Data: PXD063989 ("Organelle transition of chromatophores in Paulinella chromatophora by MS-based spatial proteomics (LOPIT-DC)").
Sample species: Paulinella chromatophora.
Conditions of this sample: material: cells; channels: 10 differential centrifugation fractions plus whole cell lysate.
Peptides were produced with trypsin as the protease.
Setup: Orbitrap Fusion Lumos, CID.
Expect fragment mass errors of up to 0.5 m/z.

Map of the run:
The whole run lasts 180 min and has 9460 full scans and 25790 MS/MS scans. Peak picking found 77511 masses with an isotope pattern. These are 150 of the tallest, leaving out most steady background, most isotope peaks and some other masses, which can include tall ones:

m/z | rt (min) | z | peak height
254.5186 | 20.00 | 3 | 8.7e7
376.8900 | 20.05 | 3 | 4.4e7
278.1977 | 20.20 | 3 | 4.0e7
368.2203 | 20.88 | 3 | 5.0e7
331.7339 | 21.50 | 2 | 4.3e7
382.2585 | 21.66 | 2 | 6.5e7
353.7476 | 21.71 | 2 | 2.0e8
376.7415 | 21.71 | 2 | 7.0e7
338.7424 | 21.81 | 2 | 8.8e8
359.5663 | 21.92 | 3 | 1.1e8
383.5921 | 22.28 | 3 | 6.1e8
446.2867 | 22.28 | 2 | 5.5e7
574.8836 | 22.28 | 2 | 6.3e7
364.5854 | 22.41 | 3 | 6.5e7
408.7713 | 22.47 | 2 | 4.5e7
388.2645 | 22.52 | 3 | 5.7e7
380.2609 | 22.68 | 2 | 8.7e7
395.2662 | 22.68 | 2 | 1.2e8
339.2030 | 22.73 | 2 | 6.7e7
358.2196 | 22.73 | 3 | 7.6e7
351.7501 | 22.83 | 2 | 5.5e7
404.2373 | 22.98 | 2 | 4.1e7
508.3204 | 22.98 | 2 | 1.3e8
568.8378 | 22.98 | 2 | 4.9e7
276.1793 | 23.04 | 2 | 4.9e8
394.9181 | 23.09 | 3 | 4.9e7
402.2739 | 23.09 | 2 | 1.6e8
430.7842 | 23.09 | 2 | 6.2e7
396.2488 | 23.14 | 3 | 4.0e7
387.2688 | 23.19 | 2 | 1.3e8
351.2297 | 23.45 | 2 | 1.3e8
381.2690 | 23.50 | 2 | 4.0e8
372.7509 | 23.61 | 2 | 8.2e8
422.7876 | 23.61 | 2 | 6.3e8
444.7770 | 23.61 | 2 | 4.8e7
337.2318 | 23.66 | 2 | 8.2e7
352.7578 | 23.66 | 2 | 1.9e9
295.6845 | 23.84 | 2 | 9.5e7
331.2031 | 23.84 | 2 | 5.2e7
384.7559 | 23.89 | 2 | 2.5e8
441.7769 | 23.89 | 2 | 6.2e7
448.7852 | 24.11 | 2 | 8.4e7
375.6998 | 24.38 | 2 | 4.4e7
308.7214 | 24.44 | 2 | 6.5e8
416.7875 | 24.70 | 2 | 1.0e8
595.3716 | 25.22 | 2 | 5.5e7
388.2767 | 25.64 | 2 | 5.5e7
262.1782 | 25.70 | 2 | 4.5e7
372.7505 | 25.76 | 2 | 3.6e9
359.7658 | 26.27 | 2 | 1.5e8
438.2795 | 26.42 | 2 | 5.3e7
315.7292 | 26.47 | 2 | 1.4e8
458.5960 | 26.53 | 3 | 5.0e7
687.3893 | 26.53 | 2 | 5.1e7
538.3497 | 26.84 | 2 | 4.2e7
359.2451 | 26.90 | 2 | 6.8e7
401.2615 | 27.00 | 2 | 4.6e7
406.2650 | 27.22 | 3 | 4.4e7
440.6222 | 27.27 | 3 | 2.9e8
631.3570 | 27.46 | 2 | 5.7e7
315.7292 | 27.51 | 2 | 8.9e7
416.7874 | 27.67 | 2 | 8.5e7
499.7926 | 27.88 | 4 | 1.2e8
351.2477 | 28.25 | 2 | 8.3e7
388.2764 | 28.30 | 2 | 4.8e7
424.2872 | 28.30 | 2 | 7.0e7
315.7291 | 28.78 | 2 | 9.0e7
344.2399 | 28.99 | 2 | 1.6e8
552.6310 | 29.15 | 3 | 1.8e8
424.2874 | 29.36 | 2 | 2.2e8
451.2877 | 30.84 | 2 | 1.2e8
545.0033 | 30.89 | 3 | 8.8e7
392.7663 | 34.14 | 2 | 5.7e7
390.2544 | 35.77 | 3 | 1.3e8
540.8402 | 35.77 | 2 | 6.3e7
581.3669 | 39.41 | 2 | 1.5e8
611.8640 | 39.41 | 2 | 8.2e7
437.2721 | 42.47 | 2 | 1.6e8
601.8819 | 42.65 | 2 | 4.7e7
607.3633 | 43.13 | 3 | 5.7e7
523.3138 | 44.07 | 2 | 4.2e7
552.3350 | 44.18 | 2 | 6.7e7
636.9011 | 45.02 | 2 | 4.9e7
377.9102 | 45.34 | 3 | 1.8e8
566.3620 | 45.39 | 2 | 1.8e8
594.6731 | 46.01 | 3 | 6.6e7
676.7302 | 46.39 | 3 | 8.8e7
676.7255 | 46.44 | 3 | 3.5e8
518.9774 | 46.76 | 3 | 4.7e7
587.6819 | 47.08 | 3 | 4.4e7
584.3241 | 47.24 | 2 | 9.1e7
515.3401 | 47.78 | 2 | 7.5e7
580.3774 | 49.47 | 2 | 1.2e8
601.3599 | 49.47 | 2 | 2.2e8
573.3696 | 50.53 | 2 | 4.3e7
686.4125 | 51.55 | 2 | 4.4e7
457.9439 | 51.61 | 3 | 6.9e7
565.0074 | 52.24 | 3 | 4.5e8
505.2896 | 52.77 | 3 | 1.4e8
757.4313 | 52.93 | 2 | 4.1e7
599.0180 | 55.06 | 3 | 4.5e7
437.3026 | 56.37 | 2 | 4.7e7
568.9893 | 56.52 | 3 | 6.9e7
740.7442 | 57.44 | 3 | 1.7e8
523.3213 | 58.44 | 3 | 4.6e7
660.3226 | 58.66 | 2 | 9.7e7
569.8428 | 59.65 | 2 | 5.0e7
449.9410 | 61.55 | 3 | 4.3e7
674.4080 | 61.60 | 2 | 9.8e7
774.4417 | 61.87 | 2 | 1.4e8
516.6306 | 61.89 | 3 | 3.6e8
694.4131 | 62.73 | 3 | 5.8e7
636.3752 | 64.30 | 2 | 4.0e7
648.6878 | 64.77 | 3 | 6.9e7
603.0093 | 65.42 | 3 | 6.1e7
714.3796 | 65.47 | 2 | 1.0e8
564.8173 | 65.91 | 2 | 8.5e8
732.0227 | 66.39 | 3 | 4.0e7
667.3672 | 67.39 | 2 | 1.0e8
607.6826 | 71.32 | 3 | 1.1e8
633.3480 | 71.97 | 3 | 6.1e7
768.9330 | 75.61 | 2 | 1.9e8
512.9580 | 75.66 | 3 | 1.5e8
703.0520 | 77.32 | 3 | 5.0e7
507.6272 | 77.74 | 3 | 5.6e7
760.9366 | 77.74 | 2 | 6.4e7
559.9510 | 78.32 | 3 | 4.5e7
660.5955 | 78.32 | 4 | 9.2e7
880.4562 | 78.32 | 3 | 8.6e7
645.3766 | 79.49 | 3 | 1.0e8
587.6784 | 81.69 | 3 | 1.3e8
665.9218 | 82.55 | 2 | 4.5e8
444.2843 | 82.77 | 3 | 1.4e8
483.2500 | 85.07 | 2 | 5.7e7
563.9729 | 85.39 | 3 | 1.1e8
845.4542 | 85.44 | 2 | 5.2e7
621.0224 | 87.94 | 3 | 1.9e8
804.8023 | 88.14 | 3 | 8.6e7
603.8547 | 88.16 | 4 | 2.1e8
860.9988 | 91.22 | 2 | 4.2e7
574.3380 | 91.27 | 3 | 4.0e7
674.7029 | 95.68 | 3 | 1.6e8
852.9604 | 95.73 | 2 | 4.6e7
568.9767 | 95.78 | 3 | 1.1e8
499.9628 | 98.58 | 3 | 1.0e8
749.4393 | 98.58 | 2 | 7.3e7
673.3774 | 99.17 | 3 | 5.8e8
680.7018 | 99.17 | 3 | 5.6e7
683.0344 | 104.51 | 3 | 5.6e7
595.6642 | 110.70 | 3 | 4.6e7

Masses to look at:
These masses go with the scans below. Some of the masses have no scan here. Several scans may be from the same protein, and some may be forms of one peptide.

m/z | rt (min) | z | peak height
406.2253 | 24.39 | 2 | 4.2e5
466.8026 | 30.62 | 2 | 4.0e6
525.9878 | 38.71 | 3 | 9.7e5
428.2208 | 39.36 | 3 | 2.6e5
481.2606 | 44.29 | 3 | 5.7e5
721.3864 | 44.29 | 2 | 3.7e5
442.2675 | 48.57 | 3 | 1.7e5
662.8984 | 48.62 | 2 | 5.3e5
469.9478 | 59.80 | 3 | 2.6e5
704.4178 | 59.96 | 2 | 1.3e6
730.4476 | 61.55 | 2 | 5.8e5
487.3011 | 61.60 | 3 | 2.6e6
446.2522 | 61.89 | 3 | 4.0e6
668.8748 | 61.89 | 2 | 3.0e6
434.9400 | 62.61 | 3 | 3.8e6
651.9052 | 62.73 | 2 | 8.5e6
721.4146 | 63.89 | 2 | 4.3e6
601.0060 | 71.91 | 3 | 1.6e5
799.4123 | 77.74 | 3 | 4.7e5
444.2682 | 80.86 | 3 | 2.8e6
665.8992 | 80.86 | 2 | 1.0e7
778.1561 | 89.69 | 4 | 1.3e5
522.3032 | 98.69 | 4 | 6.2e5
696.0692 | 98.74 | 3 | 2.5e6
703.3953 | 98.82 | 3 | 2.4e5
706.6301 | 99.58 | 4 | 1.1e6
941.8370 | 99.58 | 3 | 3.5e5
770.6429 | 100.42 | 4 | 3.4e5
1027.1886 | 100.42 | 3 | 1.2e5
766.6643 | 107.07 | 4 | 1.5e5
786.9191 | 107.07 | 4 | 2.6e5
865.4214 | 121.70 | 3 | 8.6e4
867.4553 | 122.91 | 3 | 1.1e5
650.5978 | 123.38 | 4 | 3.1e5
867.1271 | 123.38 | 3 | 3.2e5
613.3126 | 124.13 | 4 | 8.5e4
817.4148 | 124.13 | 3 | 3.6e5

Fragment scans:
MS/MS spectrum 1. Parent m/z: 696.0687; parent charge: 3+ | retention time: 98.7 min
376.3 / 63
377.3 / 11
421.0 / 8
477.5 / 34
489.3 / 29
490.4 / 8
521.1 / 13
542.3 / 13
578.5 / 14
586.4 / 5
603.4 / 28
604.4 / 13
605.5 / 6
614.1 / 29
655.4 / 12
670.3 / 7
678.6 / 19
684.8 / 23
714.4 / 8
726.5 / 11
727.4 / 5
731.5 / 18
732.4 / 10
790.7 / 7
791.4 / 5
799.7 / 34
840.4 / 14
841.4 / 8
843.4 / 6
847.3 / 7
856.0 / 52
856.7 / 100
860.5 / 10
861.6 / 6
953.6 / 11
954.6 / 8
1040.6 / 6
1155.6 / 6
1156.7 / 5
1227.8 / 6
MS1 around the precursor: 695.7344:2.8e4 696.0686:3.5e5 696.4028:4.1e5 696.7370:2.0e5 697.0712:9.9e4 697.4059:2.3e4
Match: [TMT6plex]-QAILANLSDAEQNLK[TMT6plex]
Assignment confidence: 99%
Lower-ranked matches: none close
Protein: ATP synthase subunit b, organellar chromatophore (atpF, B1X3Y4, Paulinella chromatophora)
Fragment matches:
376.3 y1
489.3 y2
603.4 y3
731.5 y4
860.5 y5
542.3 b3
655.4 b4
726.5 b5
840.4 b6
953.6 b7
477.5 b7^2
1040.6 b8
521.1 b8^2
1155.6 b9
578.5 b9^2
614.1 b10^2
678.6 b11^2
799.7 b13^2
856.0 b14^2
586.4 y3-NH3
714.4 y4-NH3
843.4 y5-NH3
377.3 y1 13C
490.4 y2 13C
604.4 y3 13C
727.4 b5 13C
732.4 y4 13C
841.4 b6 13C
861.6 y5 13C
954.6 b7 13C
1156.7 b9 13C

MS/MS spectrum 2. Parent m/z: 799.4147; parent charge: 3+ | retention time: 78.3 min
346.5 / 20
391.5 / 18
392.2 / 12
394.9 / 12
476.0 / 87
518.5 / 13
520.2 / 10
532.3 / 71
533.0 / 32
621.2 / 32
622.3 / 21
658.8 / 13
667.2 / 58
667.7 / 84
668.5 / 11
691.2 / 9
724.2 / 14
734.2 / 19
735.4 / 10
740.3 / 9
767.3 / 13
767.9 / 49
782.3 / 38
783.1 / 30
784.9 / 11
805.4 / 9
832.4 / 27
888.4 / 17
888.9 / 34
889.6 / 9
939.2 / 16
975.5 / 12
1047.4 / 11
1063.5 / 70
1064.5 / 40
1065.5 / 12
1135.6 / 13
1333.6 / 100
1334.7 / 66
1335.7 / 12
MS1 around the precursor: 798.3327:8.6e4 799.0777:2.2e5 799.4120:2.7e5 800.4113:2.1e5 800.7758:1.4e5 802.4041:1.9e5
Match: [TMT6plex]-HAIAC[Carbamidomethyl]PALPTC[Carbamidomethyl]GLAITESER
Assignment confidence: 99%
Lower-ranked matches: none close
Protein: assimilatory sulfite reductase (ferredoxin) (sir, B1X440, Paulinella chromatophora)
Fragment matches:
520.2 y4
621.2 y5
734.2 y6
805.4 y7
975.5 y9
1135.6 y10
1333.6 y12
667.7 y12^2
724.2 y13^2
782.3 b5
391.5 b5^2
476.0 b7^2
1063.5 b8
532.3 b8^2
740.3 b12^2
832.4 b14^2
888.9 b15^2
939.2 b16^2
1047.4 b18^2
658.8 y12-NH3^2 or y12-H2O^2
735.4 y6 13C
1064.5 b8 13C
1334.7 y12 13C

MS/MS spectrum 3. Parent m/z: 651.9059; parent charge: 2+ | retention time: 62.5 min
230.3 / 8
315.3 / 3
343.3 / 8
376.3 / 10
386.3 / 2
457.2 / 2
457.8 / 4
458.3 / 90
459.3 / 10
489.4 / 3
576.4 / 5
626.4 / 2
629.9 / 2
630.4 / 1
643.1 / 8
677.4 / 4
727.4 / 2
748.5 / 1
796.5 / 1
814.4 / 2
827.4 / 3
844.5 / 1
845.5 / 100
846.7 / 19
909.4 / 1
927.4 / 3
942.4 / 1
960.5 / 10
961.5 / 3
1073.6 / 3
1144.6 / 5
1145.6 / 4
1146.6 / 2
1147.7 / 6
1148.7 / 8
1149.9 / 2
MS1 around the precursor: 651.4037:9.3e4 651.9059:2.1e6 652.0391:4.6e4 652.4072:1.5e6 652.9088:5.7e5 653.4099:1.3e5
Match: [TMT6plex]-LDPATSIK[TMT6plex]
Assignment confidence: 99%
Lower-ranked matches: none close
Protein: Large ribosomal subunit protein uL13c (rpl13, B1X4Y2, Paulinella chromatophora)
Fragment matches:
376.3 y1
489.4 y2
576.4 y3
677.4 y4
845.5 y6
960.5 y7
343.3 b1
458.3 b2
626.4 b4
727.4 b5
814.4 b6
827.4 y6-H2O
796.5 b6-H2O
315.3 a1
643.1 p-H2O^2
459.3 b2 13C
846.7 y6 13C
961.5 y7 13C

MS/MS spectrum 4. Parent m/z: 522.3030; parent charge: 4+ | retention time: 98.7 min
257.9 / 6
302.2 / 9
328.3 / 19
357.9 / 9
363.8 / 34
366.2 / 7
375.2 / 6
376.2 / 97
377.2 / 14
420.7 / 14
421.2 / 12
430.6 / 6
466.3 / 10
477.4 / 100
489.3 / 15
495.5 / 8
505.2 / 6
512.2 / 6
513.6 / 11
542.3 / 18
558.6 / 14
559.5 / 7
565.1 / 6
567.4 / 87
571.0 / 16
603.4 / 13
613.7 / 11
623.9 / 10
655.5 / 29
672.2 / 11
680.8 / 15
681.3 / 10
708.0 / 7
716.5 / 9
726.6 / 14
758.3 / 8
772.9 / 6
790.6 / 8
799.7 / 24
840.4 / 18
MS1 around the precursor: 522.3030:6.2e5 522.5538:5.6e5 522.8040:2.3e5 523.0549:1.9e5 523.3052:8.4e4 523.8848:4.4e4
Same neutral mass as scan 1, in a different charge state and at about the same time. The peaks in common include scan 1's b4, b6, b7^2, b10^2, b13^2, y1, y2 and y3.
Match: [TMT6plex]-QAILANLSDAEQNLK[TMT6plex]
Assignment confidence: 99%
Lower-ranked matches: none close
Protein: ATP synthase subunit b, organellar chromatophore (atpF, B1X3Y4, Paulinella chromatophora)
Fragment matches:
376.2 y1
489.3 y2
603.4 y3
302.2 y3^2
366.2 y4^2
466.3 y6^2
567.4 y8^2
623.9 y9^2
680.8 y10^2
716.5 y11^2
772.9 y12^2
542.3 b3
655.5 b4
363.8 b5^2
840.4 b6
477.4 b7^2
613.7 b10^2
799.7 b13^2
790.6 b13-H2O^2
377.2 y1 13C

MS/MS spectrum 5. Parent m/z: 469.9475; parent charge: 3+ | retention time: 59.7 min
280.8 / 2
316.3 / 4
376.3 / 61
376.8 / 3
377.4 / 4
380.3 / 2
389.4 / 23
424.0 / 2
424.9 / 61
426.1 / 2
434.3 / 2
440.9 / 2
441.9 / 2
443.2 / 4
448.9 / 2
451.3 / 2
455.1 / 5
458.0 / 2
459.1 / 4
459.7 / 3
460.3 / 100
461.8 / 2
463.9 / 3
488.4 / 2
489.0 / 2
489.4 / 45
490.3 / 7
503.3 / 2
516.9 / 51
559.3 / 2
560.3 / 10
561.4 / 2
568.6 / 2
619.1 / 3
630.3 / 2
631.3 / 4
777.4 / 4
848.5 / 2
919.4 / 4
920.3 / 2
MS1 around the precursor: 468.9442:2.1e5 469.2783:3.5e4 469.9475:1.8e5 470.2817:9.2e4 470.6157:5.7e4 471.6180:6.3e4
Match: [TMT6plex]-TIDAM[Oxidation]AALK[TMT6plex]
Assignment confidence: 99%
Lower-ranked matches: none close
Protein: ATP synthase subunit b, organellar chromatophore (atpF, B1X3Y4, Paulinella chromatophora)
Fragment matches:
376.3 y1
489.4 y2
560.3 y3
631.3 y4
630.3 b4
777.4 b5
389.4 b5^2
424.9 b6^2
919.4 b7
460.3 b7^2
516.9 b8^2
490.3 y2 13C
561.4 y3 13C
920.3 b7 13C

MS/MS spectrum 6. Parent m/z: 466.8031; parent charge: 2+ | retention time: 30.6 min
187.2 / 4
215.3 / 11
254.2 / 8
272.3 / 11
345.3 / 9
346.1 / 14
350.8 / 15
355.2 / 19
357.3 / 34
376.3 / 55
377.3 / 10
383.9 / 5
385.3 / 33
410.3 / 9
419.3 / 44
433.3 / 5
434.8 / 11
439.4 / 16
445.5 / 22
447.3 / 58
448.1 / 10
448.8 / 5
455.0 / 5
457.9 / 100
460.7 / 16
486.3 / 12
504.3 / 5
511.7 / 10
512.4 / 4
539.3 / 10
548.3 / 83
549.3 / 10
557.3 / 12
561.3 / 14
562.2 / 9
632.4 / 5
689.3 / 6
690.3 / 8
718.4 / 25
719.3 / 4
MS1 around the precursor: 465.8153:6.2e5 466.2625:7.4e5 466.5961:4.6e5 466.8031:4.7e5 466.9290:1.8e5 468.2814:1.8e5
Match: LTGLTAK[TMT6plex]
Assignment confidence: 99%
Lower-ranked matches: none close
Protein: Small ribosomal subunit protein bS18c (rpl36, B1X3I0, Paulinella chromatophora)
Fragment matches:
376.3 y1
447.3 y2
548.3 y3
718.4 y5
410.3 y6^2
215.3 b2
272.3 b3
385.3 b4
486.3 b5
557.3 b6
254.2 b3-H2O
539.3 b6-H2O
187.2 a2
457.9 p-H2O^2
377.3 y1 13C
448.1 y2 13C
549.3 y3 13C
719.3 y5 13C

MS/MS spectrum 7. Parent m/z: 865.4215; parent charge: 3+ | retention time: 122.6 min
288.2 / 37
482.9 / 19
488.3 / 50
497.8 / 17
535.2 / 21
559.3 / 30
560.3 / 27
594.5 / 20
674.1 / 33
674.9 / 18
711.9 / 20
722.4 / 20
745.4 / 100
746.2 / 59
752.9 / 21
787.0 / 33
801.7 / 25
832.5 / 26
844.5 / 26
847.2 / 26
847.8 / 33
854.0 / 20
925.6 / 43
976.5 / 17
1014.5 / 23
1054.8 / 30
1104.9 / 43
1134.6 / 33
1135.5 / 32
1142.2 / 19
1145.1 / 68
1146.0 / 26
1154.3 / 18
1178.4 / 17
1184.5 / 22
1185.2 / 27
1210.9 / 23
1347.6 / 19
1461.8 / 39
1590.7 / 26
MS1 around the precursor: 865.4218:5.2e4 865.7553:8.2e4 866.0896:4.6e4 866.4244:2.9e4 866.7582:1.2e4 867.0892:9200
Match: [TMT6plex]-STSADSSFGDYIEM[Oxidation]LGEATVLR
Assignment confidence: 90%
Lower-ranked matches: none close
Protein: assimilatory sulfite reductase (ferredoxin) (sir, B1X440, Paulinella chromatophora)
Fragment matches:
288.2 y2
488.3 y4
559.3 y5
745.4 y7
1134.6 y10
535.2 b9^2
1184.5 b10
1347.6 b11
674.1 b11^2
925.6 b15^2
1104.9 b19^2
1154.3 b20^2
1210.9 b21^2
1145.1 b20-H2O^2

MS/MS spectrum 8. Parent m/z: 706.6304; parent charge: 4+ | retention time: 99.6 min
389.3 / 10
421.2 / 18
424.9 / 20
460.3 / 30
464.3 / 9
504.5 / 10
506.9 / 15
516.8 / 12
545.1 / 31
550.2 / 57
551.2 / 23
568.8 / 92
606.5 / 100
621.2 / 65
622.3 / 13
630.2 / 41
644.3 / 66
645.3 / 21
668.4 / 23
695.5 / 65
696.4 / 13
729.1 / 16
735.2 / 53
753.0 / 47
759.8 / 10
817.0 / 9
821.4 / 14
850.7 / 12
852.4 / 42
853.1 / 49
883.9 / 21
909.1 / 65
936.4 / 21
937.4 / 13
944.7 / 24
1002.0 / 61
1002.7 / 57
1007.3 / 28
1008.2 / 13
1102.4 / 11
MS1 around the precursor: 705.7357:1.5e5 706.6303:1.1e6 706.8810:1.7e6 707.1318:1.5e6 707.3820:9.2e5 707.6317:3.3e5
Relative to scan 5, this peptide measures about 1415.67 Da heavier. Shared peaks include scan 5's b5^2, b6^2 and b8^2.
Match: [TMT6plex]-TIDAM[Oxidation]AALK[TMT6plex]QDAIADLSAEM[Oxidation]VR
Assignment confidence: 99%
Lower-ranked matches: none close
Protein: ATP synthase subunit b, organellar chromatophore (atpF, B1X3Y4, Paulinella chromatophora)
Fragment matches:
421.2 y3
550.2 y4
621.2 y5
821.4 y7
936.4 y8
1007.3 y9
389.3 b5^2
424.9 b6^2
516.8 b8^2
695.5 b9^2
817.0 b11^2
852.4 b12^2
909.1 b13^2
944.7 b14^2
1002.0 b15^2
551.2 y4 13C
622.3 y5 13C
937.4 y8 13C
1008.2 y9 13C

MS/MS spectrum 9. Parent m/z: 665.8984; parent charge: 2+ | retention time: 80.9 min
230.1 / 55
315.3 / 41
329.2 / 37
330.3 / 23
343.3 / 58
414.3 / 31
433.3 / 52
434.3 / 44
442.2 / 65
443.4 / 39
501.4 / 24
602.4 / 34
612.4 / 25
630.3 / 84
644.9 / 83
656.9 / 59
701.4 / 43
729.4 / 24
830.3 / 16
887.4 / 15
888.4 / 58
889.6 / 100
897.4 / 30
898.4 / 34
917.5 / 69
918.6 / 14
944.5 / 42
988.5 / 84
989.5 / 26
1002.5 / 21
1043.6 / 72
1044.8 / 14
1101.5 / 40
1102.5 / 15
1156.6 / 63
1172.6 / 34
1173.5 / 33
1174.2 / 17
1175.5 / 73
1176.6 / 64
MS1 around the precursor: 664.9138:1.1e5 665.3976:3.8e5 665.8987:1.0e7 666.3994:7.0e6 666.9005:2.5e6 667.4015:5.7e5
Match: [TMT6plex]-LASEVSQVLR
Assignment confidence: 99%
Lower-ranked matches: none close
Protein: Large ribosomal subunit protein uL13c (rpl13, B1X4Y2, Paulinella chromatophora)
Fragment matches:
602.4 y5
701.4 y6
830.3 y7
917.5 y8
988.5 y9
343.3 b1
414.3 b2
501.4 b3
630.3 b4
729.4 b5
944.5 b7
1043.6 b8
1156.6 b9
612.4 b4-H2O
315.3 a1
656.9 p-H2O^2
918.6 y8 13C
989.5 y9 13C

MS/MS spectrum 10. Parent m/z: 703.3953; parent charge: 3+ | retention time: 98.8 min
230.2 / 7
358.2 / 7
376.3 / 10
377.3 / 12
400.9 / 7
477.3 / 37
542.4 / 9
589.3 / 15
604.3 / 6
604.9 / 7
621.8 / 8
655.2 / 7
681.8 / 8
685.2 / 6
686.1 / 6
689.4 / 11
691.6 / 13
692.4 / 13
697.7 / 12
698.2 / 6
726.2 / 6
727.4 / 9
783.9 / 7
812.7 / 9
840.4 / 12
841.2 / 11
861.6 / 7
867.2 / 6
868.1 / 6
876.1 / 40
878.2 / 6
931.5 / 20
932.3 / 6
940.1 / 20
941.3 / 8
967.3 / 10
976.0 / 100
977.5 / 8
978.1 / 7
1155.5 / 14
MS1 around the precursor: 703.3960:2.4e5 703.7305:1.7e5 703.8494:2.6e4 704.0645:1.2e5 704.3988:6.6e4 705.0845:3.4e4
Relative to scan 1, this peptide measures about 21.98 Da heavier. The peaks in common include that scan's b3, b4, b7^2 and y1. Moved by the same mass, divided by the ion's charge: scan 1's b11^2 to 689.4.
Match: [TMT6plex]-QAILANLSDAEQNLK[TMT6plex] with a sodium ion in place of a proton (+21.982 Da); the site is not settled
Assignment confidence: 90%
Lower-ranked matches: none close
Protein: ATP synthase subunit b, organellar chromatophore (atpF, B1X3Y4, Paulinella chromatophora)
Fragment matches:
376.3 y1
691.6 y10^2
727.4 y11^2
783.9 y12^2
876.1 y14^2
542.4 b3
655.2 b4
477.3 b7^2
689.4 b11^2
604.9 b10-H2O^2
840.4 b6 or y13^2
1155.5 y8 or b9
697.7 p-H2O^3

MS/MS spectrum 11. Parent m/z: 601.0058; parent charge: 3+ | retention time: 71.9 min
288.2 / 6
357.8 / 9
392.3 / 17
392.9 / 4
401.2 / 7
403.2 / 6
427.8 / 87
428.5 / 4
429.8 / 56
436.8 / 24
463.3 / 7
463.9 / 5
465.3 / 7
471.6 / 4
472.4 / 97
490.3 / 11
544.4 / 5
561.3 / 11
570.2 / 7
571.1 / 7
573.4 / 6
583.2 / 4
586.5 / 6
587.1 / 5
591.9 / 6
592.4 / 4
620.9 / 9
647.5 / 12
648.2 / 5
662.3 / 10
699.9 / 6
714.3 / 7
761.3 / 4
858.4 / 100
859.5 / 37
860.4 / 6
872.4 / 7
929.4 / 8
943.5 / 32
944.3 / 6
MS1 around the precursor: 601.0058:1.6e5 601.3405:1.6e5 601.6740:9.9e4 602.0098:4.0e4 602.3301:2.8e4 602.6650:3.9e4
Match: [TMT6plex]-GVSQLSAAPVTASDLR
Assignment confidence: 99%
Lower-ranked matches: none close
Protein: UDP-N-acetylglucosamine 1-carboxyvinyltransferase (murZ, B1X3M4, Paulinella chromatophora)
Fragment matches:
288.2 y2
403.2 y3
490.3 y4
561.3 y5
662.3 y6
761.3 y7
858.4 y8
429.8 y8^2
929.4 y9
465.3 y9^2
544.4 y11^2
714.3 b5
357.8 b5^2
872.4 b7
436.8 b7^2
943.5 b8
472.4 b8^2
570.2 b10^2
620.9 b11^2
463.3 b8-H2O^2
647.5 b12-H2O^2
859.5 y8 13C
944.3 b8 13C

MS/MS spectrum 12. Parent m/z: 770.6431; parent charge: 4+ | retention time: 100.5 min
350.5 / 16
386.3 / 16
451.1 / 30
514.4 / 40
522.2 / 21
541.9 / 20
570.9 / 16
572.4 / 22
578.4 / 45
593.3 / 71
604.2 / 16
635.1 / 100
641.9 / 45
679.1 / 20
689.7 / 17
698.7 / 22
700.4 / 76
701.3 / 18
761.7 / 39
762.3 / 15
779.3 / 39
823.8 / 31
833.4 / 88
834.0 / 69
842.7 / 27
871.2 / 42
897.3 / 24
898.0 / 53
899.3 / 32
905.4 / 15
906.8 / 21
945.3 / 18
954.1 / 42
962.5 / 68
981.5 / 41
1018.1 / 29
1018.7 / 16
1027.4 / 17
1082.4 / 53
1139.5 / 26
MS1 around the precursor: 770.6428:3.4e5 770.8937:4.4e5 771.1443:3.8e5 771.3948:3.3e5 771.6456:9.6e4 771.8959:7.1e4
Match: [TMT6plex]-AEAAQAQQQLQSTVGSLGTN[Deamidated]SSVAAFER
Assignment confidence: 95%
Lower-ranked matches: none close
Protein: Chloroplast membrane-associated 30 kD protein-like protein (im30, B1X5D3, Paulinella chromatophora)
Fragment matches:
451.1 y3
522.2 y4
593.3 y5
779.3 y7
981.5 y9
1082.4 y10
541.9 y10^2
1139.5 y11
698.7 y14^2
906.8 y18^2
572.4 b4
700.4 b5
386.3 b6^2
871.2 b15^2
762.3 y7-NH3
897.3 y18-H2O^2
1018.1 y20-H2O^2
905.4 b16-H2O^2
833.4 b14-H2O^2 or y17-H2O^2
842.7 y17^2 or b14^2
1027.4 b8 or y20^2
701.3 b5 13C

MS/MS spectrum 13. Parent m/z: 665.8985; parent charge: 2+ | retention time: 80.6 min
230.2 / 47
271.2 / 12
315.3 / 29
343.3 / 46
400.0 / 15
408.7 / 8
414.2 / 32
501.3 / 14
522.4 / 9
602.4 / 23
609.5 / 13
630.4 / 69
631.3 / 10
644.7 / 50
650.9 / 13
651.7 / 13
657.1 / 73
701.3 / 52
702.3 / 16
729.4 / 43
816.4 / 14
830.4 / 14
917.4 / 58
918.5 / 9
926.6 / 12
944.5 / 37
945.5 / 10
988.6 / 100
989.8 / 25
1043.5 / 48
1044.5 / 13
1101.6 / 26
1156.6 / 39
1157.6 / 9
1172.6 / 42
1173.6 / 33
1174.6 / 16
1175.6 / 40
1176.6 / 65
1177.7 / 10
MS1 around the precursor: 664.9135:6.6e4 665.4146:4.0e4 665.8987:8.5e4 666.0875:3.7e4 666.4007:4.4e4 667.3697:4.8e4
The same precursor as scan 9 and at about the same time. Recurring here: that scan's b5, b7, b8, b9, y6, y7, y8 and y9.
Match: [TMT6plex]-LASEVSQVLR
Assignment confidence: 99%
Lower-ranked matches: none close
Protein: Large ribosomal subunit protein uL13c (rpl13, B1X4Y2, Paulinella chromatophora)
Fragment matches:
701.3 y6
830.4 y7
917.4 y8
988.6 y9
343.3 b1
414.2 b2
501.3 b3
630.4 b4
729.4 b5
816.4 b6
408.7 b6^2
944.5 b7
1043.5 b8
1156.6 b9
271.2 y2-NH3
926.6 b7-H2O
315.3 a1
602.4 y5 or a4
657.1 p-H2O^2
631.3 b4 13C
702.3 y6 13C
918.5 y8 13C
945.5 b7 13C
989.8 y9 13C
1044.5 b8 13C
1157.6 b9 13C

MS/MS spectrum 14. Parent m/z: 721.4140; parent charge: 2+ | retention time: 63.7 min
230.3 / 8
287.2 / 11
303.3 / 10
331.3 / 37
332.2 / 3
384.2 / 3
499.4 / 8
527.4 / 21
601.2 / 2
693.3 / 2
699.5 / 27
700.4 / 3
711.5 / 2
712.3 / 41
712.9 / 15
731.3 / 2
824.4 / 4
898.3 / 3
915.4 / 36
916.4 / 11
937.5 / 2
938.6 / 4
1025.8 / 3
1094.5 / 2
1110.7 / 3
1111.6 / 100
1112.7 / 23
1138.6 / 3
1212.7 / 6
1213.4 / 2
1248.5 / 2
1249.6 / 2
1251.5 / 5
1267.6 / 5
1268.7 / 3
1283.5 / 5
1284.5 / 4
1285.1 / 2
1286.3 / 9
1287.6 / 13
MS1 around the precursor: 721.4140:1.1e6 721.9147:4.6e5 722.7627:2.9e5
Match: [TMT6plex]-TPVPSINSIER
Assignment confidence: 99%
Lower-ranked matches: none close
Protein: Large ribosomal subunit protein uL13c (rpl13, B1X4Y2, Paulinella chromatophora)
Fragment matches:
731.3 y6
915.4 y8
1111.6 y10
331.3 b1
527.4 b3
711.5 b5
824.4 b6
938.6 b7
1025.8 b8
1138.6 b9
1267.6 b10
287.2 y2-NH3
601.2 y5-NH3
898.3 y8-NH3
1094.5 y10-NH3
693.3 b5-H2O
303.3 a1
499.4 a3
1110.7 a9
712.3 p-H2O^2
916.4 y8 13C
1112.7 y10 13C
1268.7 b10 13C

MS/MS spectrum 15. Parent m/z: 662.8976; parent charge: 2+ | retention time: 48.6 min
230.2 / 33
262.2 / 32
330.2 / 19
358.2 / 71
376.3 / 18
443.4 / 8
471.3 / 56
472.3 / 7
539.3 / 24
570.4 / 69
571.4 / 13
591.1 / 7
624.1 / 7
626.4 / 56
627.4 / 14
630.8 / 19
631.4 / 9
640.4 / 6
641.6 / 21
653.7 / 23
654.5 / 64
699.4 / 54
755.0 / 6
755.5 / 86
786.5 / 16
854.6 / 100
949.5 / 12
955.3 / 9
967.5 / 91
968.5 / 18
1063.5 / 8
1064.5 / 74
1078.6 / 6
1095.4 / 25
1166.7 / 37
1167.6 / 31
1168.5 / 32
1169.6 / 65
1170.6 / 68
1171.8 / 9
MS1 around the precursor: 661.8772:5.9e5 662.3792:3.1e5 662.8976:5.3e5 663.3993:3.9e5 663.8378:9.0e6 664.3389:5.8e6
Match: [TMT6plex]-QLVESYK[TMT6plex]
Assignment confidence: 99%
Lower-ranked matches: none close
Protein: assimilatory sulfite reductase (ferredoxin) (sir, B1X440, Paulinella chromatophora)
Fragment matches:
376.3 y1
539.3 y2
626.4 y3
755.5 y4
854.6 y5
967.5 y6
358.2 b1
471.3 b2
570.4 b3
699.4 b4
786.5 b5
949.5 b6
330.2 a1
443.4 a2
653.7 p-H2O^2
472.3 b2 13C
571.4 b3 13C
627.4 y3 13C
968.5 y6 13C

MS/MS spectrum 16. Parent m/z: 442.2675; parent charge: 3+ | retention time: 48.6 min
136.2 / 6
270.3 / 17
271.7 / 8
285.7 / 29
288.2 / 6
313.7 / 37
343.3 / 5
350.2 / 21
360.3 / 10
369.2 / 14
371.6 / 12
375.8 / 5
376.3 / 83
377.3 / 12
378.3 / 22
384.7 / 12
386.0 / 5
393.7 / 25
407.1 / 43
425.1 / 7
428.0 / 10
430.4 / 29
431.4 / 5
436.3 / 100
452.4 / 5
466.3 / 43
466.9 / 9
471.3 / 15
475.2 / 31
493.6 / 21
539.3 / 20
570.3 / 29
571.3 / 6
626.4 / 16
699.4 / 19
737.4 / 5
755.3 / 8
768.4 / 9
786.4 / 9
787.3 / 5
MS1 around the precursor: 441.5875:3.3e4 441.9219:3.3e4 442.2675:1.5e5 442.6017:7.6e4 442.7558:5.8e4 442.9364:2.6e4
The same neutral mass as scan 15, at another charge and at about the same time. The peaks in common include scan 15's b2, b3, b4, b5, y1, y2, y3 and y4.
Match: [TMT6plex]-QLVESYK[TMT6plex]
Assignment confidence: 98%
Lower-ranked matches: none close
Protein: assimilatory sulfite reductase (ferredoxin) (sir, B1X440, Paulinella chromatophora)
Fragment matches:
376.3 y1
539.3 y2
270.3 y2^2
626.4 y3
313.7 y3^2
755.3 y4
378.3 y4^2
428.0 y5^2
471.3 b2
570.3 b3
285.7 b3^2
699.4 b4
350.2 b4^2
786.4 b5
393.7 b5^2
475.2 b6^2
737.4 y4-H2O
369.2 y4-H2O^2
384.7 b5-H2O^2
466.3 b6-H2O^2
436.3 p-H2O^3
136.2 immonium Y
377.3 y1 13C
571.3 b3 13C
787.3 b5 13C

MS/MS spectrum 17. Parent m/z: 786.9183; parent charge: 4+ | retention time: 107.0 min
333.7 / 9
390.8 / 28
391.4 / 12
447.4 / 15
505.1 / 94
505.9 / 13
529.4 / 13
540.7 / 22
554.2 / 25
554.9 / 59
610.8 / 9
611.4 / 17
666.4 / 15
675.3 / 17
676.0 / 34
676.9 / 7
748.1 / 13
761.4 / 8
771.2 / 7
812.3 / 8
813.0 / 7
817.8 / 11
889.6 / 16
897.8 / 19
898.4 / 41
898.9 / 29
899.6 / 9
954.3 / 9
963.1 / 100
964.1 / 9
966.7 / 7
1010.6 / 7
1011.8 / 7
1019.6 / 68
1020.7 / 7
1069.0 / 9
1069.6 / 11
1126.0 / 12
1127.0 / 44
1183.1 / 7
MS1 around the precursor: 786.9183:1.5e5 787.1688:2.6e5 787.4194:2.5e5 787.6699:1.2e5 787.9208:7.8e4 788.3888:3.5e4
Match: no confident match

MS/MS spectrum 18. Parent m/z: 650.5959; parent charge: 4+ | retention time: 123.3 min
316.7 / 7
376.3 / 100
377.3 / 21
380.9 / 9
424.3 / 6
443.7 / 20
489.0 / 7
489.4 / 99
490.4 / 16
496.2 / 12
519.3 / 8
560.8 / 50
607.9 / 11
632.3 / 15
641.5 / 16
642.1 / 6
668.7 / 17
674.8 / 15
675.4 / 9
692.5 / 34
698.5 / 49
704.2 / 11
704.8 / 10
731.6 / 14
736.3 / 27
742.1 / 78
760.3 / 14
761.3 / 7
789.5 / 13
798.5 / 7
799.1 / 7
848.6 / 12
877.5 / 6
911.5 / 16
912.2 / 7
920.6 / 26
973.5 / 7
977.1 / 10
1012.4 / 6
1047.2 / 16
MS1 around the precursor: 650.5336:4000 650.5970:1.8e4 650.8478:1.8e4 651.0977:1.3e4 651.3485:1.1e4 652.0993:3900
Match: [TMT6plex]-FAALQSGSFNDVEDELSALK[TMT6plex]
Assignment confidence: 99%
Lower-ranked matches: none close
Protein: Chloroplast membrane-associated 30 kD protein-like protein (im30, B1X5D3, Paulinella chromatophora)
Fragment matches:
376.3 y1
489.4 y2
674.8 y10^2
731.6 y11^2
848.6 y13^2
519.3 b3
632.3 b4
316.7 b4^2
424.3 b6^2
798.5 b13^2
977.1 b16^2
973.5 b8-H2O
675.4 b11-H2O^2
789.5 b13-H2O^2
1047.2 b18-H2O^2
380.9 y5^2 or b5^2
760.3 b5 or y5
911.5 b15-H2O^2 or y15-H2O^2
920.6 y15^2 or b15^2
490.4 y2 13C

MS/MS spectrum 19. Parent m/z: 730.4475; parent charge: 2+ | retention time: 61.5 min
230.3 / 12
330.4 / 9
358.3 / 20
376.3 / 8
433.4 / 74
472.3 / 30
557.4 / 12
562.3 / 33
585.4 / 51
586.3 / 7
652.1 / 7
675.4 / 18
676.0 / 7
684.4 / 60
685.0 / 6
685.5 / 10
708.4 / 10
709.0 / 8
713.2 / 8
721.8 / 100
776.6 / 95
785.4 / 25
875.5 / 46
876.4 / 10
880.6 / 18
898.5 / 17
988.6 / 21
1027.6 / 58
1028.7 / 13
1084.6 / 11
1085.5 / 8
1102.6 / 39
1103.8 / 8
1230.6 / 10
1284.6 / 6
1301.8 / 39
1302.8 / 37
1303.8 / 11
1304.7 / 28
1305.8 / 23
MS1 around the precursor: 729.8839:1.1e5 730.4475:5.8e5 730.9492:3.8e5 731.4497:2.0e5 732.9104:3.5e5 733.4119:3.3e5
Match: [TMT6plex]-QNLVTIEGK[TMT6plex]
Assignment confidence: 99%
Lower-ranked matches: none close
Protein: Chloroplast membrane-associated 30 kD protein-like protein (im30, B1X5D3, Paulinella chromatophora)
Fragment matches:
376.3 y1
433.4 y2
562.3 y3
675.4 y4
776.6 y5
875.5 y6
988.6 y7
1102.6 y8
472.3 b2
585.4 b3
684.4 b4
785.4 b5
898.5 b6
1027.6 b7
1084.6 b8
880.6 b6-H2O
557.4 a3
358.3 b1 or y1-H2O
721.8 p-H2O^2
586.3 b3 13C
876.4 y6 13C
1028.7 b7 13C
1085.5 b8 13C
1103.8 y8 13C

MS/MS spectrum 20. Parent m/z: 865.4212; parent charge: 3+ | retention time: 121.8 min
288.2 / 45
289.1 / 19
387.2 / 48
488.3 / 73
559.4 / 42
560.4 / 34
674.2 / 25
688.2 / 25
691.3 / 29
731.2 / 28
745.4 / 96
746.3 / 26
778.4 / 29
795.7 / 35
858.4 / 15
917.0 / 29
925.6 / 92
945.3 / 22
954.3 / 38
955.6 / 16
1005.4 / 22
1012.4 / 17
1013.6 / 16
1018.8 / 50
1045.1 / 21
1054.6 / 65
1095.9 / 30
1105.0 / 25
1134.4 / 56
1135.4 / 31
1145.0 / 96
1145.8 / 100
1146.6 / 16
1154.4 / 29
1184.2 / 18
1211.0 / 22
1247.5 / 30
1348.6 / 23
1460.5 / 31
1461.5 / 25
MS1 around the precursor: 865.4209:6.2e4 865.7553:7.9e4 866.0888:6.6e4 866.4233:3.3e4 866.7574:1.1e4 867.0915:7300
Same precursor as scan 7. The peaks in common include scan 7's b15^2, b20^2, b21^2, y2, y4, y5, y7 and y10.
Match: [TMT6plex]-STSADSSFGDYIEM[Oxidation]LGEATVLR
Assignment confidence: 99%
Lower-ranked matches: none close
Protein: assimilatory sulfite reductase (ferredoxin) (sir, B1X440, Paulinella chromatophora)
Fragment matches:
288.2 y2
387.2 y3
488.3 y4
559.4 y5
688.2 y6
745.4 y7
858.4 y8
1134.4 y10
691.3 b5
778.4 b6
1012.4 b8
674.2 b11^2
1460.5 b12
731.2 b12^2
795.7 b13^2
925.6 b15^2
954.3 b16^2
1018.8 b17^2
1154.4 b20^2
1211.0 b21^2
1045.1 b18-H2O^2
1145.0 b20-H2O^2
1095.9 b19-H2O^2 or b19-NH3^2
746.3 y7 13C
1135.4 y10 13C
1461.5 b12 13C

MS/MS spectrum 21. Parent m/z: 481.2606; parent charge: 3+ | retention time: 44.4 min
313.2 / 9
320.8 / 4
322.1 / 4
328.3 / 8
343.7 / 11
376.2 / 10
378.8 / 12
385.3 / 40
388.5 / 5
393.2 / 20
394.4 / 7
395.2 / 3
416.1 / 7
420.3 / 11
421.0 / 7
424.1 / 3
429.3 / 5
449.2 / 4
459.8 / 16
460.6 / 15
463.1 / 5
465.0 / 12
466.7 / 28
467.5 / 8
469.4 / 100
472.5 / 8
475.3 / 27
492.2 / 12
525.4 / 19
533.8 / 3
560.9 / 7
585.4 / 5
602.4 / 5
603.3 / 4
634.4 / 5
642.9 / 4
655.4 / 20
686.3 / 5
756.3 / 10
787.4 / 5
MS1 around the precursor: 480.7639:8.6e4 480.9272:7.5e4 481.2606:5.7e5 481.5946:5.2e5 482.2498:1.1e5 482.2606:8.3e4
Match: [TMT6plex]-GINATTYVAM[Oxidation]R
Assignment confidence: 99%
Lower-ranked matches: none close
Protein: Ferrochelatase (hemH, B1X5T1, Paulinella chromatophora)
Fragment matches:
322.1 y2
393.2 y3
492.2 y4
655.4 y5
328.3 y5^2
756.3 y6
378.8 y6^2
429.3 y7^2
465.0 y8^2
585.4 b4
686.3 b5
343.7 b5^2
787.4 b6
525.4 b8^2
560.9 b9^2
634.4 b10^2
376.2 y3-NH3
420.3 y7-H2O^2
385.3 b6-H2O^2
466.7 b7-H2O^2

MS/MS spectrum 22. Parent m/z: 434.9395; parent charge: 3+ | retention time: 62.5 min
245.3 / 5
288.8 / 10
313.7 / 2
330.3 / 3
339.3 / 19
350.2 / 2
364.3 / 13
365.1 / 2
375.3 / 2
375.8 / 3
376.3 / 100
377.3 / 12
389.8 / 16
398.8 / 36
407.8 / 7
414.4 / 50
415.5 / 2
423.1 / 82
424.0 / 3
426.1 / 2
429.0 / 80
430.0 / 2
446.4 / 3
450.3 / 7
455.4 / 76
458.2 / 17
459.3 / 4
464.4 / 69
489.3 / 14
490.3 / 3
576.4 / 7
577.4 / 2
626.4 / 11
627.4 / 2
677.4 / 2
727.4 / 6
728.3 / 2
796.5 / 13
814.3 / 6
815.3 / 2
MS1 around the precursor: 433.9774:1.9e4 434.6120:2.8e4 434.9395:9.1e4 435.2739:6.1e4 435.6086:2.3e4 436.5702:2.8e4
Same neutral mass as scan 3, in a different charge state and at about the same time. Shared peaks include that scan's b2, b4, b5, b6, y1, y2, y3 and y4.
Match: [TMT6plex]-LDPATSIK[TMT6plex]
Assignment confidence: 99%
Lower-ranked matches: none close
Protein: Large ribosomal subunit protein uL13c (rpl13, B1X4Y2, Paulinella chromatophora)
Fragment matches:
376.3 y1
489.3 y2
245.3 y2^2
576.4 y3
288.8 y3^2
677.4 y4
339.3 y4^2
423.1 y6^2
458.2 b2
626.4 b4
313.7 b4^2
727.4 b5
364.3 b5^2
814.3 b6
407.8 b6^2
464.4 b7^2
330.3 y4-H2O^2
414.4 y6-H2O^2
398.8 b6-H2O^2
455.4 b7-H2O^2
429.0 p-H2O^3
377.3 y1 13C
459.3 b2 13C
490.3 y2 13C
577.4 y3 13C
627.4 b4 13C
728.3 b5 13C
815.3 b6 13C

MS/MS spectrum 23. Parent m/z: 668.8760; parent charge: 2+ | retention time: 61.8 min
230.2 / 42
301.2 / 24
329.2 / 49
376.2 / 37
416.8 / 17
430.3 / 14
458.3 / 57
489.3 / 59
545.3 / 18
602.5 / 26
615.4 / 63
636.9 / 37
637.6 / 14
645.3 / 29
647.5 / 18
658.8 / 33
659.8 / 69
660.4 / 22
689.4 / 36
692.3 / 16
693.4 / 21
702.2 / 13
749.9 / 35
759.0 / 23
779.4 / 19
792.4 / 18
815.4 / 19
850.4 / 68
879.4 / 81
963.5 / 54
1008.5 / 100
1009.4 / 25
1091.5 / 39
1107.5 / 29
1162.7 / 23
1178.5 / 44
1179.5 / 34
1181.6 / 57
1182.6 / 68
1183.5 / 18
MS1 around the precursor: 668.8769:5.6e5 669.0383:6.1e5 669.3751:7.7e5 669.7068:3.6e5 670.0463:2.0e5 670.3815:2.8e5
Match: [TMT6plex]-VESFSALQAR
Assignment confidence: 99%
Lower-ranked matches: none close
Protein: Large ribosomal subunit protein uL13c (rpl13, B1X4Y2, Paulinella chromatophora)
Fragment matches:
645.3 y6
792.4 y7
879.4 y8
1008.5 y9
329.2 b1
458.3 b2
545.3 b3
692.3 b4
779.4 b5
850.4 b6
963.5 b7
1091.5 b8
1162.7 b9
301.2 a1
430.3 a2
659.8 p-H2O^2
1009.4 y9 13C

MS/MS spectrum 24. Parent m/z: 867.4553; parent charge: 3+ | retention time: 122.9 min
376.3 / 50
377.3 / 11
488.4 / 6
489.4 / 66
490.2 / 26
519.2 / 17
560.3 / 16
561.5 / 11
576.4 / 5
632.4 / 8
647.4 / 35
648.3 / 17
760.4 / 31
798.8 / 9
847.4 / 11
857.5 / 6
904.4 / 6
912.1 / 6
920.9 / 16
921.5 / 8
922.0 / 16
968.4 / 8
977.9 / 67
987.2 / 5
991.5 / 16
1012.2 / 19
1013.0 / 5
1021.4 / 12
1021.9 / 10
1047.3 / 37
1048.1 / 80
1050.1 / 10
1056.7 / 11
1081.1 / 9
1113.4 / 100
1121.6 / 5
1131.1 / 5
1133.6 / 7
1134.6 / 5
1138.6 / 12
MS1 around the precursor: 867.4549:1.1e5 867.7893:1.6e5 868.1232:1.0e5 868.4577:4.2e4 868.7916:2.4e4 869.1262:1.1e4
Against scan 18, this peptide measures about 0.99 Da heavier. Recurring here: scan 18's b3, b4, b13^2, y1 and y2.
Match: [TMT6plex]-FAALQSGSFN[Deamidated]DVEDELSALK[TMT6plex]
Assignment confidence: 90%
Lower-ranked matches: none close
Protein: Chloroplast membrane-associated 30 kD protein-like protein (im30, B1X5D3, Paulinella chromatophora)
Fragment matches:
376.3 y1
489.4 y2
560.3 y3
647.4 y4
1133.6 y8
519.2 b3
632.4 b4
904.4 b7
991.5 b8
1138.6 b9
798.8 b13^2
977.9 b16^2
1021.4 b17^2
1056.7 b18^2
1113.4 b19^2
1121.6 b9-NH3
968.4 b16-H2O^2
1047.3 b18-H2O^2
760.4 y5 or b5
847.4 b6 or b14-H2O^2
920.9 y15^2 or b15^2
377.3 y1 13C
490.2 y2 13C
648.3 y4 13C
1134.6 y8 13C

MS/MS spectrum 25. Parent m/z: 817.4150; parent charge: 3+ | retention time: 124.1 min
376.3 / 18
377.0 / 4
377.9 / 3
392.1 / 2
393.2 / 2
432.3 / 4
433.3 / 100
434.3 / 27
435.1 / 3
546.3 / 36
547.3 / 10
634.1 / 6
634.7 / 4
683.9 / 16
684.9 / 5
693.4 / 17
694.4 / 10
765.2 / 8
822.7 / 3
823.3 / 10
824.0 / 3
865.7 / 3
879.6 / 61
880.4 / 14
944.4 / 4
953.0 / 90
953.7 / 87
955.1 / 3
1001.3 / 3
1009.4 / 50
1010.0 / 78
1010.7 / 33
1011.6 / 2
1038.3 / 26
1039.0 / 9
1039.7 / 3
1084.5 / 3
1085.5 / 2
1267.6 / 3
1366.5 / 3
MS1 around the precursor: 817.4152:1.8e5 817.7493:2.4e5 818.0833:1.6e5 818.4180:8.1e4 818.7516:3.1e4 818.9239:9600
Match: [TMT6plex]-YWDESDNQVYDLFLGK[TMT6plex]
Assignment confidence: 99%
Lower-ranked matches: none close
Protein: Threonine dehydratase (ilvA, B1X3V5, Paulinella chromatophora)
Fragment matches:
376.3 y1
433.3 y2
546.3 y3
693.4 y4
1084.5 y7
393.2 b1
1267.6 b8
1366.5 b9
683.9 b9^2
765.2 b10^2
879.6 b12^2
953.0 b13^2
1010.0 b14^2
1038.3 b15^2
823.3 b4 or b11^2
434.3 y2 13C
547.3 y3 13C
1085.5 y7 13C

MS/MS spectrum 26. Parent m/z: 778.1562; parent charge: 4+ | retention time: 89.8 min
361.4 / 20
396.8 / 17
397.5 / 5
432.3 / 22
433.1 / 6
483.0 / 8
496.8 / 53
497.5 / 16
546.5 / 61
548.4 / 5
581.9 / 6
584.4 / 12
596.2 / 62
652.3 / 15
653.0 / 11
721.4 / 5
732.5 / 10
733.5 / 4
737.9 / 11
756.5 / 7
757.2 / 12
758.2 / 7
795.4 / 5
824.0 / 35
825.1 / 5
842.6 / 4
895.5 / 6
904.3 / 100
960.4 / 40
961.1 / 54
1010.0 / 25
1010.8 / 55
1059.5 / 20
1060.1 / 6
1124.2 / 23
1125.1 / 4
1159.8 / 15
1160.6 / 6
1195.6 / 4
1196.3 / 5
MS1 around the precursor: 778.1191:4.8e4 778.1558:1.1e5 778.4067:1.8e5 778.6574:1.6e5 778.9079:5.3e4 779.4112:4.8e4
Match: [TMT6plex]-LVAAHAAEVVLC[Carbamidomethyl]GDTYDEAYK[TMT6plex]EAR
Assignment confidence: 99%
Lower-ranked matches: none close
Protein: Threonine dehydratase (ilvA, B1X3V5, Paulinella chromatophora)
Fragment matches:
732.5 y4
895.5 y5
548.4 y7^2
737.9 y10^2
795.4 y11^2
824.0 y12^2
904.3 y13^2
960.4 y14^2
1010.0 y15^2
1059.5 y16^2
1124.2 y17^2
1159.8 y18^2
584.4 b4
721.4 b5
361.4 b5^2
396.8 b6^2
432.3 b7^2
496.8 b8^2
546.5 b9^2
596.2 b10^2
652.3 b11^2
733.5 y4 13C

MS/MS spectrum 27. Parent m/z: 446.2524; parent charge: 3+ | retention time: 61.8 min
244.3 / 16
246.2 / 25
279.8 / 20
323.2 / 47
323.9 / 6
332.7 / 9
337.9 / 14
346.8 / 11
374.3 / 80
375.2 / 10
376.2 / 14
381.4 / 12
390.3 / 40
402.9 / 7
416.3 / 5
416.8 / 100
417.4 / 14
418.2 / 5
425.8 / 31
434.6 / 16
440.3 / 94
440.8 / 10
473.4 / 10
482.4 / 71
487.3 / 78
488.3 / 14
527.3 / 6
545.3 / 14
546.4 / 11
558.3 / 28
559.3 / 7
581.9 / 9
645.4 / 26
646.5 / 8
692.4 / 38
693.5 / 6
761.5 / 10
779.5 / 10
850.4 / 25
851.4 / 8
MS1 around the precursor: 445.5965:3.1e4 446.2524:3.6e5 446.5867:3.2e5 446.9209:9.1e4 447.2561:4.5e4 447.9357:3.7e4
The same neutral mass as scan 23, in a different charge state and at about the same time. Shared peaks include that scan's b3, b4, b5, b6 and y6.
Match: [TMT6plex]-VESFSALQAR
Assignment confidence: 99%
Lower-ranked matches: none close
Protein: Large ribosomal subunit protein uL13c (rpl13, B1X4Y2, Paulinella chromatophora)
Fragment matches:
246.2 y2
374.3 y3
487.3 y4
244.3 y4^2
558.3 y5
279.8 y5^2
645.4 y6
323.2 y6^2
545.3 b3
692.4 b4
346.8 b4^2
779.5 b5
390.3 b5^2
850.4 b6
425.8 b6^2
482.4 b7^2
581.9 b9^2
527.3 b3-H2O
381.4 b5-H2O^2
416.8 b6-H2O^2
473.4 b7-H2O^2
375.2 y3 13C
488.3 y4 13C
559.3 y5 13C
646.5 y6 13C
693.5 b4 13C
851.4 b6 13C

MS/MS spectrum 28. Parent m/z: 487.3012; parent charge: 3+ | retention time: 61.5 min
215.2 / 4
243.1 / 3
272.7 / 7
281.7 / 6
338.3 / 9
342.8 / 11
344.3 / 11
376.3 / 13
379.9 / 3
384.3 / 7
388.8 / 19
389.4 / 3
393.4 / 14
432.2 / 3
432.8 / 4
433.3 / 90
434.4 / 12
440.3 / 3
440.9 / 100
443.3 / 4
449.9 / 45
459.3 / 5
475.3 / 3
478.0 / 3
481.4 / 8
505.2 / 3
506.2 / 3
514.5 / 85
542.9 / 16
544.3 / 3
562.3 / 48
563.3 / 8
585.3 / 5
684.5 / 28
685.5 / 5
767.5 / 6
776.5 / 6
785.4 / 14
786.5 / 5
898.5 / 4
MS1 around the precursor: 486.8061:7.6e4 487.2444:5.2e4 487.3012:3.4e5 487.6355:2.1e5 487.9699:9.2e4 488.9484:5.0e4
Same neutral mass as scan 19, at another charge and at about the same time. Shared peaks include scan 19's b3, b4, b5, b6, y1, y2, y3 and y5.
Match: [TMT6plex]-QNLVTIEGK[TMT6plex]
Assignment confidence: 99%
Lower-ranked matches: none close
Protein: Chloroplast membrane-associated 30 kD protein-like protein (im30, B1X5D3, Paulinella chromatophora)
Fragment matches:
376.3 y1
433.3 y2
562.3 y3
281.7 y3^2
338.3 y4^2
776.5 y5
388.8 y5^2
585.3 b3
684.5 b4
342.8 b4^2
785.4 b5
393.4 b5^2
898.5 b6
449.9 b6^2
514.5 b7^2
544.3 y3-H2O
767.5 b5-H2O
384.3 b5-H2O^2
440.9 b6-H2O^2
542.9 b8^2 or y8-H2O^2
481.4 p-H2O^3
434.4 y2 13C
563.3 y3 13C
685.5 b4 13C
786.5 b5 13C

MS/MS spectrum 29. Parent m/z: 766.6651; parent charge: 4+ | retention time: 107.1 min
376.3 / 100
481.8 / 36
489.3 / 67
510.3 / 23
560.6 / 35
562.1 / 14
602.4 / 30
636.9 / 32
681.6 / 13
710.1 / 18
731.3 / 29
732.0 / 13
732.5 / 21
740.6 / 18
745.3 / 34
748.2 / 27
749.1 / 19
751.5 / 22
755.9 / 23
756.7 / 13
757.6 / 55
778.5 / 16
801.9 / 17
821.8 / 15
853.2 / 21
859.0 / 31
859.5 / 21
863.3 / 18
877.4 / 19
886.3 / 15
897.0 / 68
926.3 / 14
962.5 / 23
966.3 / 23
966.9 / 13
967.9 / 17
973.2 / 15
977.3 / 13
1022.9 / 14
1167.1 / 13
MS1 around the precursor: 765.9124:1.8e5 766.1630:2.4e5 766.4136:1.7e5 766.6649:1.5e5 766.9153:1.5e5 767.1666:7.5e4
Match: [TMT6plex]-AFQDTAVGLNN[Deamidated]QLSSQSNQVEILK[TMT6plex]
Assignment confidence: 40%
Lower-ranked matches: [TMT6plex]-AFQDTAVGLN[Deamidated]NQLSSQSNQVEILK[TMT6plex], 40%; [TMT6plex]-AFQDTAVGLNNQ[Deamidated]LSSQSNQVEILK[TMT6plex], 5%; anything else, 15%
Protein: Chloroplast membrane-associated 30 kD protein-like protein (im30, B1X5D3, Paulinella chromatophora)
Fragment matches under the best match:
376.3 y1
489.3 y2
602.4 y3
966.3 y15^2
1022.9 y16^2
863.3 b6
962.5 b7
481.8 b7^2
745.3 b12^2
801.9 b13^2
1167.1 b20^2
731.3 y4 or y11^2

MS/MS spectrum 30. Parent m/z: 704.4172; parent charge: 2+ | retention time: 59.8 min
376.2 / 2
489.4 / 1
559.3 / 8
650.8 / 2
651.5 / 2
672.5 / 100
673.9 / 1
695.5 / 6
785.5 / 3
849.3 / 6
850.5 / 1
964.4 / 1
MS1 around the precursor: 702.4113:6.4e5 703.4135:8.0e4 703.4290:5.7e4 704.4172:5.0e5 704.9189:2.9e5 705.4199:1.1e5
Match: [TMT6plex]-TIDAM[Oxidation]AALK[TMT6plex]
Assignment confidence: 80%
Lower-ranked matches: [TMT6plex]-TIDAMASLK[TMT6plex], 10%
Protein: ATP synthase subunit b, organellar chromatophore (atpF, B1X3Y4, Paulinella chromatophora), if the peptide is right
Fragment matches under the best match:
376.2 y1
489.4 y2
849.3 y6
559.3 b3
695.5 p-H2O^2
850.5 y6 13C

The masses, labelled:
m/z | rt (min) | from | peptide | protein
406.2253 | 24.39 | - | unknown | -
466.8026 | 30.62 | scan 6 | LTGLTAK[TMT6plex] | rpl36
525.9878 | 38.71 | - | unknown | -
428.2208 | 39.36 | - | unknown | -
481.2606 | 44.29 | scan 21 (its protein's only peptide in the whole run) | [TMT6plex]-GINATTYVAM[Oxidation]R | hemH (rests on one peptide)
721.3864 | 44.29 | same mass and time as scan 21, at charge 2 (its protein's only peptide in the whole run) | [TMT6plex]-GINATTYVAM[Oxidation]R | hemH (rests on one peptide)
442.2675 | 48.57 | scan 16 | [TMT6plex]-QLVESYK[TMT6plex] | sir
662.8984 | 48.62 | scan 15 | [TMT6plex]-QLVESYK[TMT6plex] | sir
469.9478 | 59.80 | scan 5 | [TMT6plex]-TIDAM[Oxidation]AALK[TMT6plex] | atpF
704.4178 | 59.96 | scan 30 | [TMT6plex]-TIDAM[Oxidation]AALK[TMT6plex] (uncertain) | atpF, if the peptide is right
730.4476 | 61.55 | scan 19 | [TMT6plex]-QNLVTIEGK[TMT6plex] | im30
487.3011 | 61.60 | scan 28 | [TMT6plex]-QNLVTIEGK[TMT6plex] | im30
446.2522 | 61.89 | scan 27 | [TMT6plex]-VESFSALQAR | rpl13
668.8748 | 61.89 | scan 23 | [TMT6plex]-VESFSALQAR | rpl13
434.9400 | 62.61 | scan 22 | [TMT6plex]-LDPATSIK[TMT6plex] | rpl13
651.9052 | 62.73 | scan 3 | [TMT6plex]-LDPATSIK[TMT6plex] | rpl13
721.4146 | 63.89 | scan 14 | [TMT6plex]-TPVPSINSIER | rpl13
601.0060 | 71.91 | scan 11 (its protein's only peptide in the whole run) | [TMT6plex]-GVSQLSAAPVTASDLR | murZ (rests on one peptide)
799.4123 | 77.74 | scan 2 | [TMT6plex]-HAIAC[Carbamidomethyl]PALPTC[Carbamidomethyl]GLAITESER | sir
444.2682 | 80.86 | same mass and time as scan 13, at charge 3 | [TMT6plex]-LASEVSQVLR | rpl13
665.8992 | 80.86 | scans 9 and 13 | [TMT6plex]-LASEVSQVLR | rpl13
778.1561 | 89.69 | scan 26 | [TMT6plex]-LVAAHAAEVVLC[Carbamidomethyl]GDTYDEAYK[TMT6plex]EAR | ilvA
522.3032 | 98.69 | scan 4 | [TMT6plex]-QAILANLSDAEQNLK[TMT6plex] | atpF
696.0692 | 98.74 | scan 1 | [TMT6plex]-QAILANLSDAEQNLK[TMT6plex] | atpF
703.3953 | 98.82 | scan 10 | [TMT6plex]-QAILANLSDAEQNLK[TMT6plex] with a sodium ion in place of a proton (+21.982 Da); the site is not settled | atpF
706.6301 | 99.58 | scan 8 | [TMT6plex]-TIDAM[Oxidation]AALK[TMT6plex]QDAIADLSAEM[Oxidation]VR | atpF
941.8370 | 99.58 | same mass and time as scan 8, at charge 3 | [TMT6plex]-TIDAM[Oxidation]AALK[TMT6plex]QDAIADLSAEM[Oxidation]VR | atpF
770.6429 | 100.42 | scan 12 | [TMT6plex]-AEAAQAQQQLQSTVGSLGTN[Deamidated]SSVAAFER | im30
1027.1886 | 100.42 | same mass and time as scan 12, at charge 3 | [TMT6plex]-AEAAQAQQQLQSTVGSLGTN[Deamidated]SSVAAFER | im30
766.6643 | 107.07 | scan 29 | [TMT6plex]-AFQDTAVGLNN[Deamidated]QLSSQSNQVEILK[TMT6plex] (uncertain) | im30
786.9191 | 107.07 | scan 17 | unknown | -
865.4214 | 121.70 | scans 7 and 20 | [TMT6plex]-STSADSSFGDYIEM[Oxidation]LGEATVLR | sir
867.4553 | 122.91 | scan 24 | [TMT6plex]-FAALQSGSFN[Deamidated]DVEDELSALK[TMT6plex] | im30
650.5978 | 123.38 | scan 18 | [TMT6plex]-FAALQSGSFNDVEDELSALK[TMT6plex] | im30
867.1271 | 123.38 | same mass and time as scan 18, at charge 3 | [TMT6plex]-FAALQSGSFNDVEDELSALK[TMT6plex] | im30
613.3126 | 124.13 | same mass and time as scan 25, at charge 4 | [TMT6plex]-YWDESDNQVYDLFLGK[TMT6plex] | ilvA
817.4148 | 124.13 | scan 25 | [TMT6plex]-YWDESDNQVYDLFLGK[TMT6plex] | ilvA

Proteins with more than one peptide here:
- Scans 1, 4, 5, 8 and 10: 3 peptides of ATP synthase subunit b, organellar chromatophore (atpF, B1X3Y4, Paulinella chromatophora). These scans cover residues 53-67 and 109-130 of its 174 residues. Scan 30 may belong here too.
- Scans 2, 7, 15, 16 and 20: 3 peptides of assimilatory sulfite reductase (ferredoxin) (sir, B1X440, Paulinella chromatophora). These scans cover residues 403-409, 453-472 and 562-583 of its 588 residues.
- Scans 3, 9, 13, 14, 22, 23 and 27: 4 peptides of Large ribosomal subunit protein uL13c (rpl13, B1X4Y2, Paulinella chromatophora). These scans cover residues 4-14, 29-38, 87-96 and 143-150 of its 150 residues.
- Scans 12, 18, 19, 24, 28 and 29: 4 peptides of Chloroplast membrane-associated 30 kD protein-like protein (im30, B1X5D3, Paulinella chromatophora). These scans cover residues 96-128, 143-170 and 197-216 of its 251 residues.
- Scans 25 and 26: 2 peptides of Threonine dehydratase (ilvA, B1X3V5, Paulinella chromatophora). These scans cover residues 108-131 and 496-511 of its 515 residues.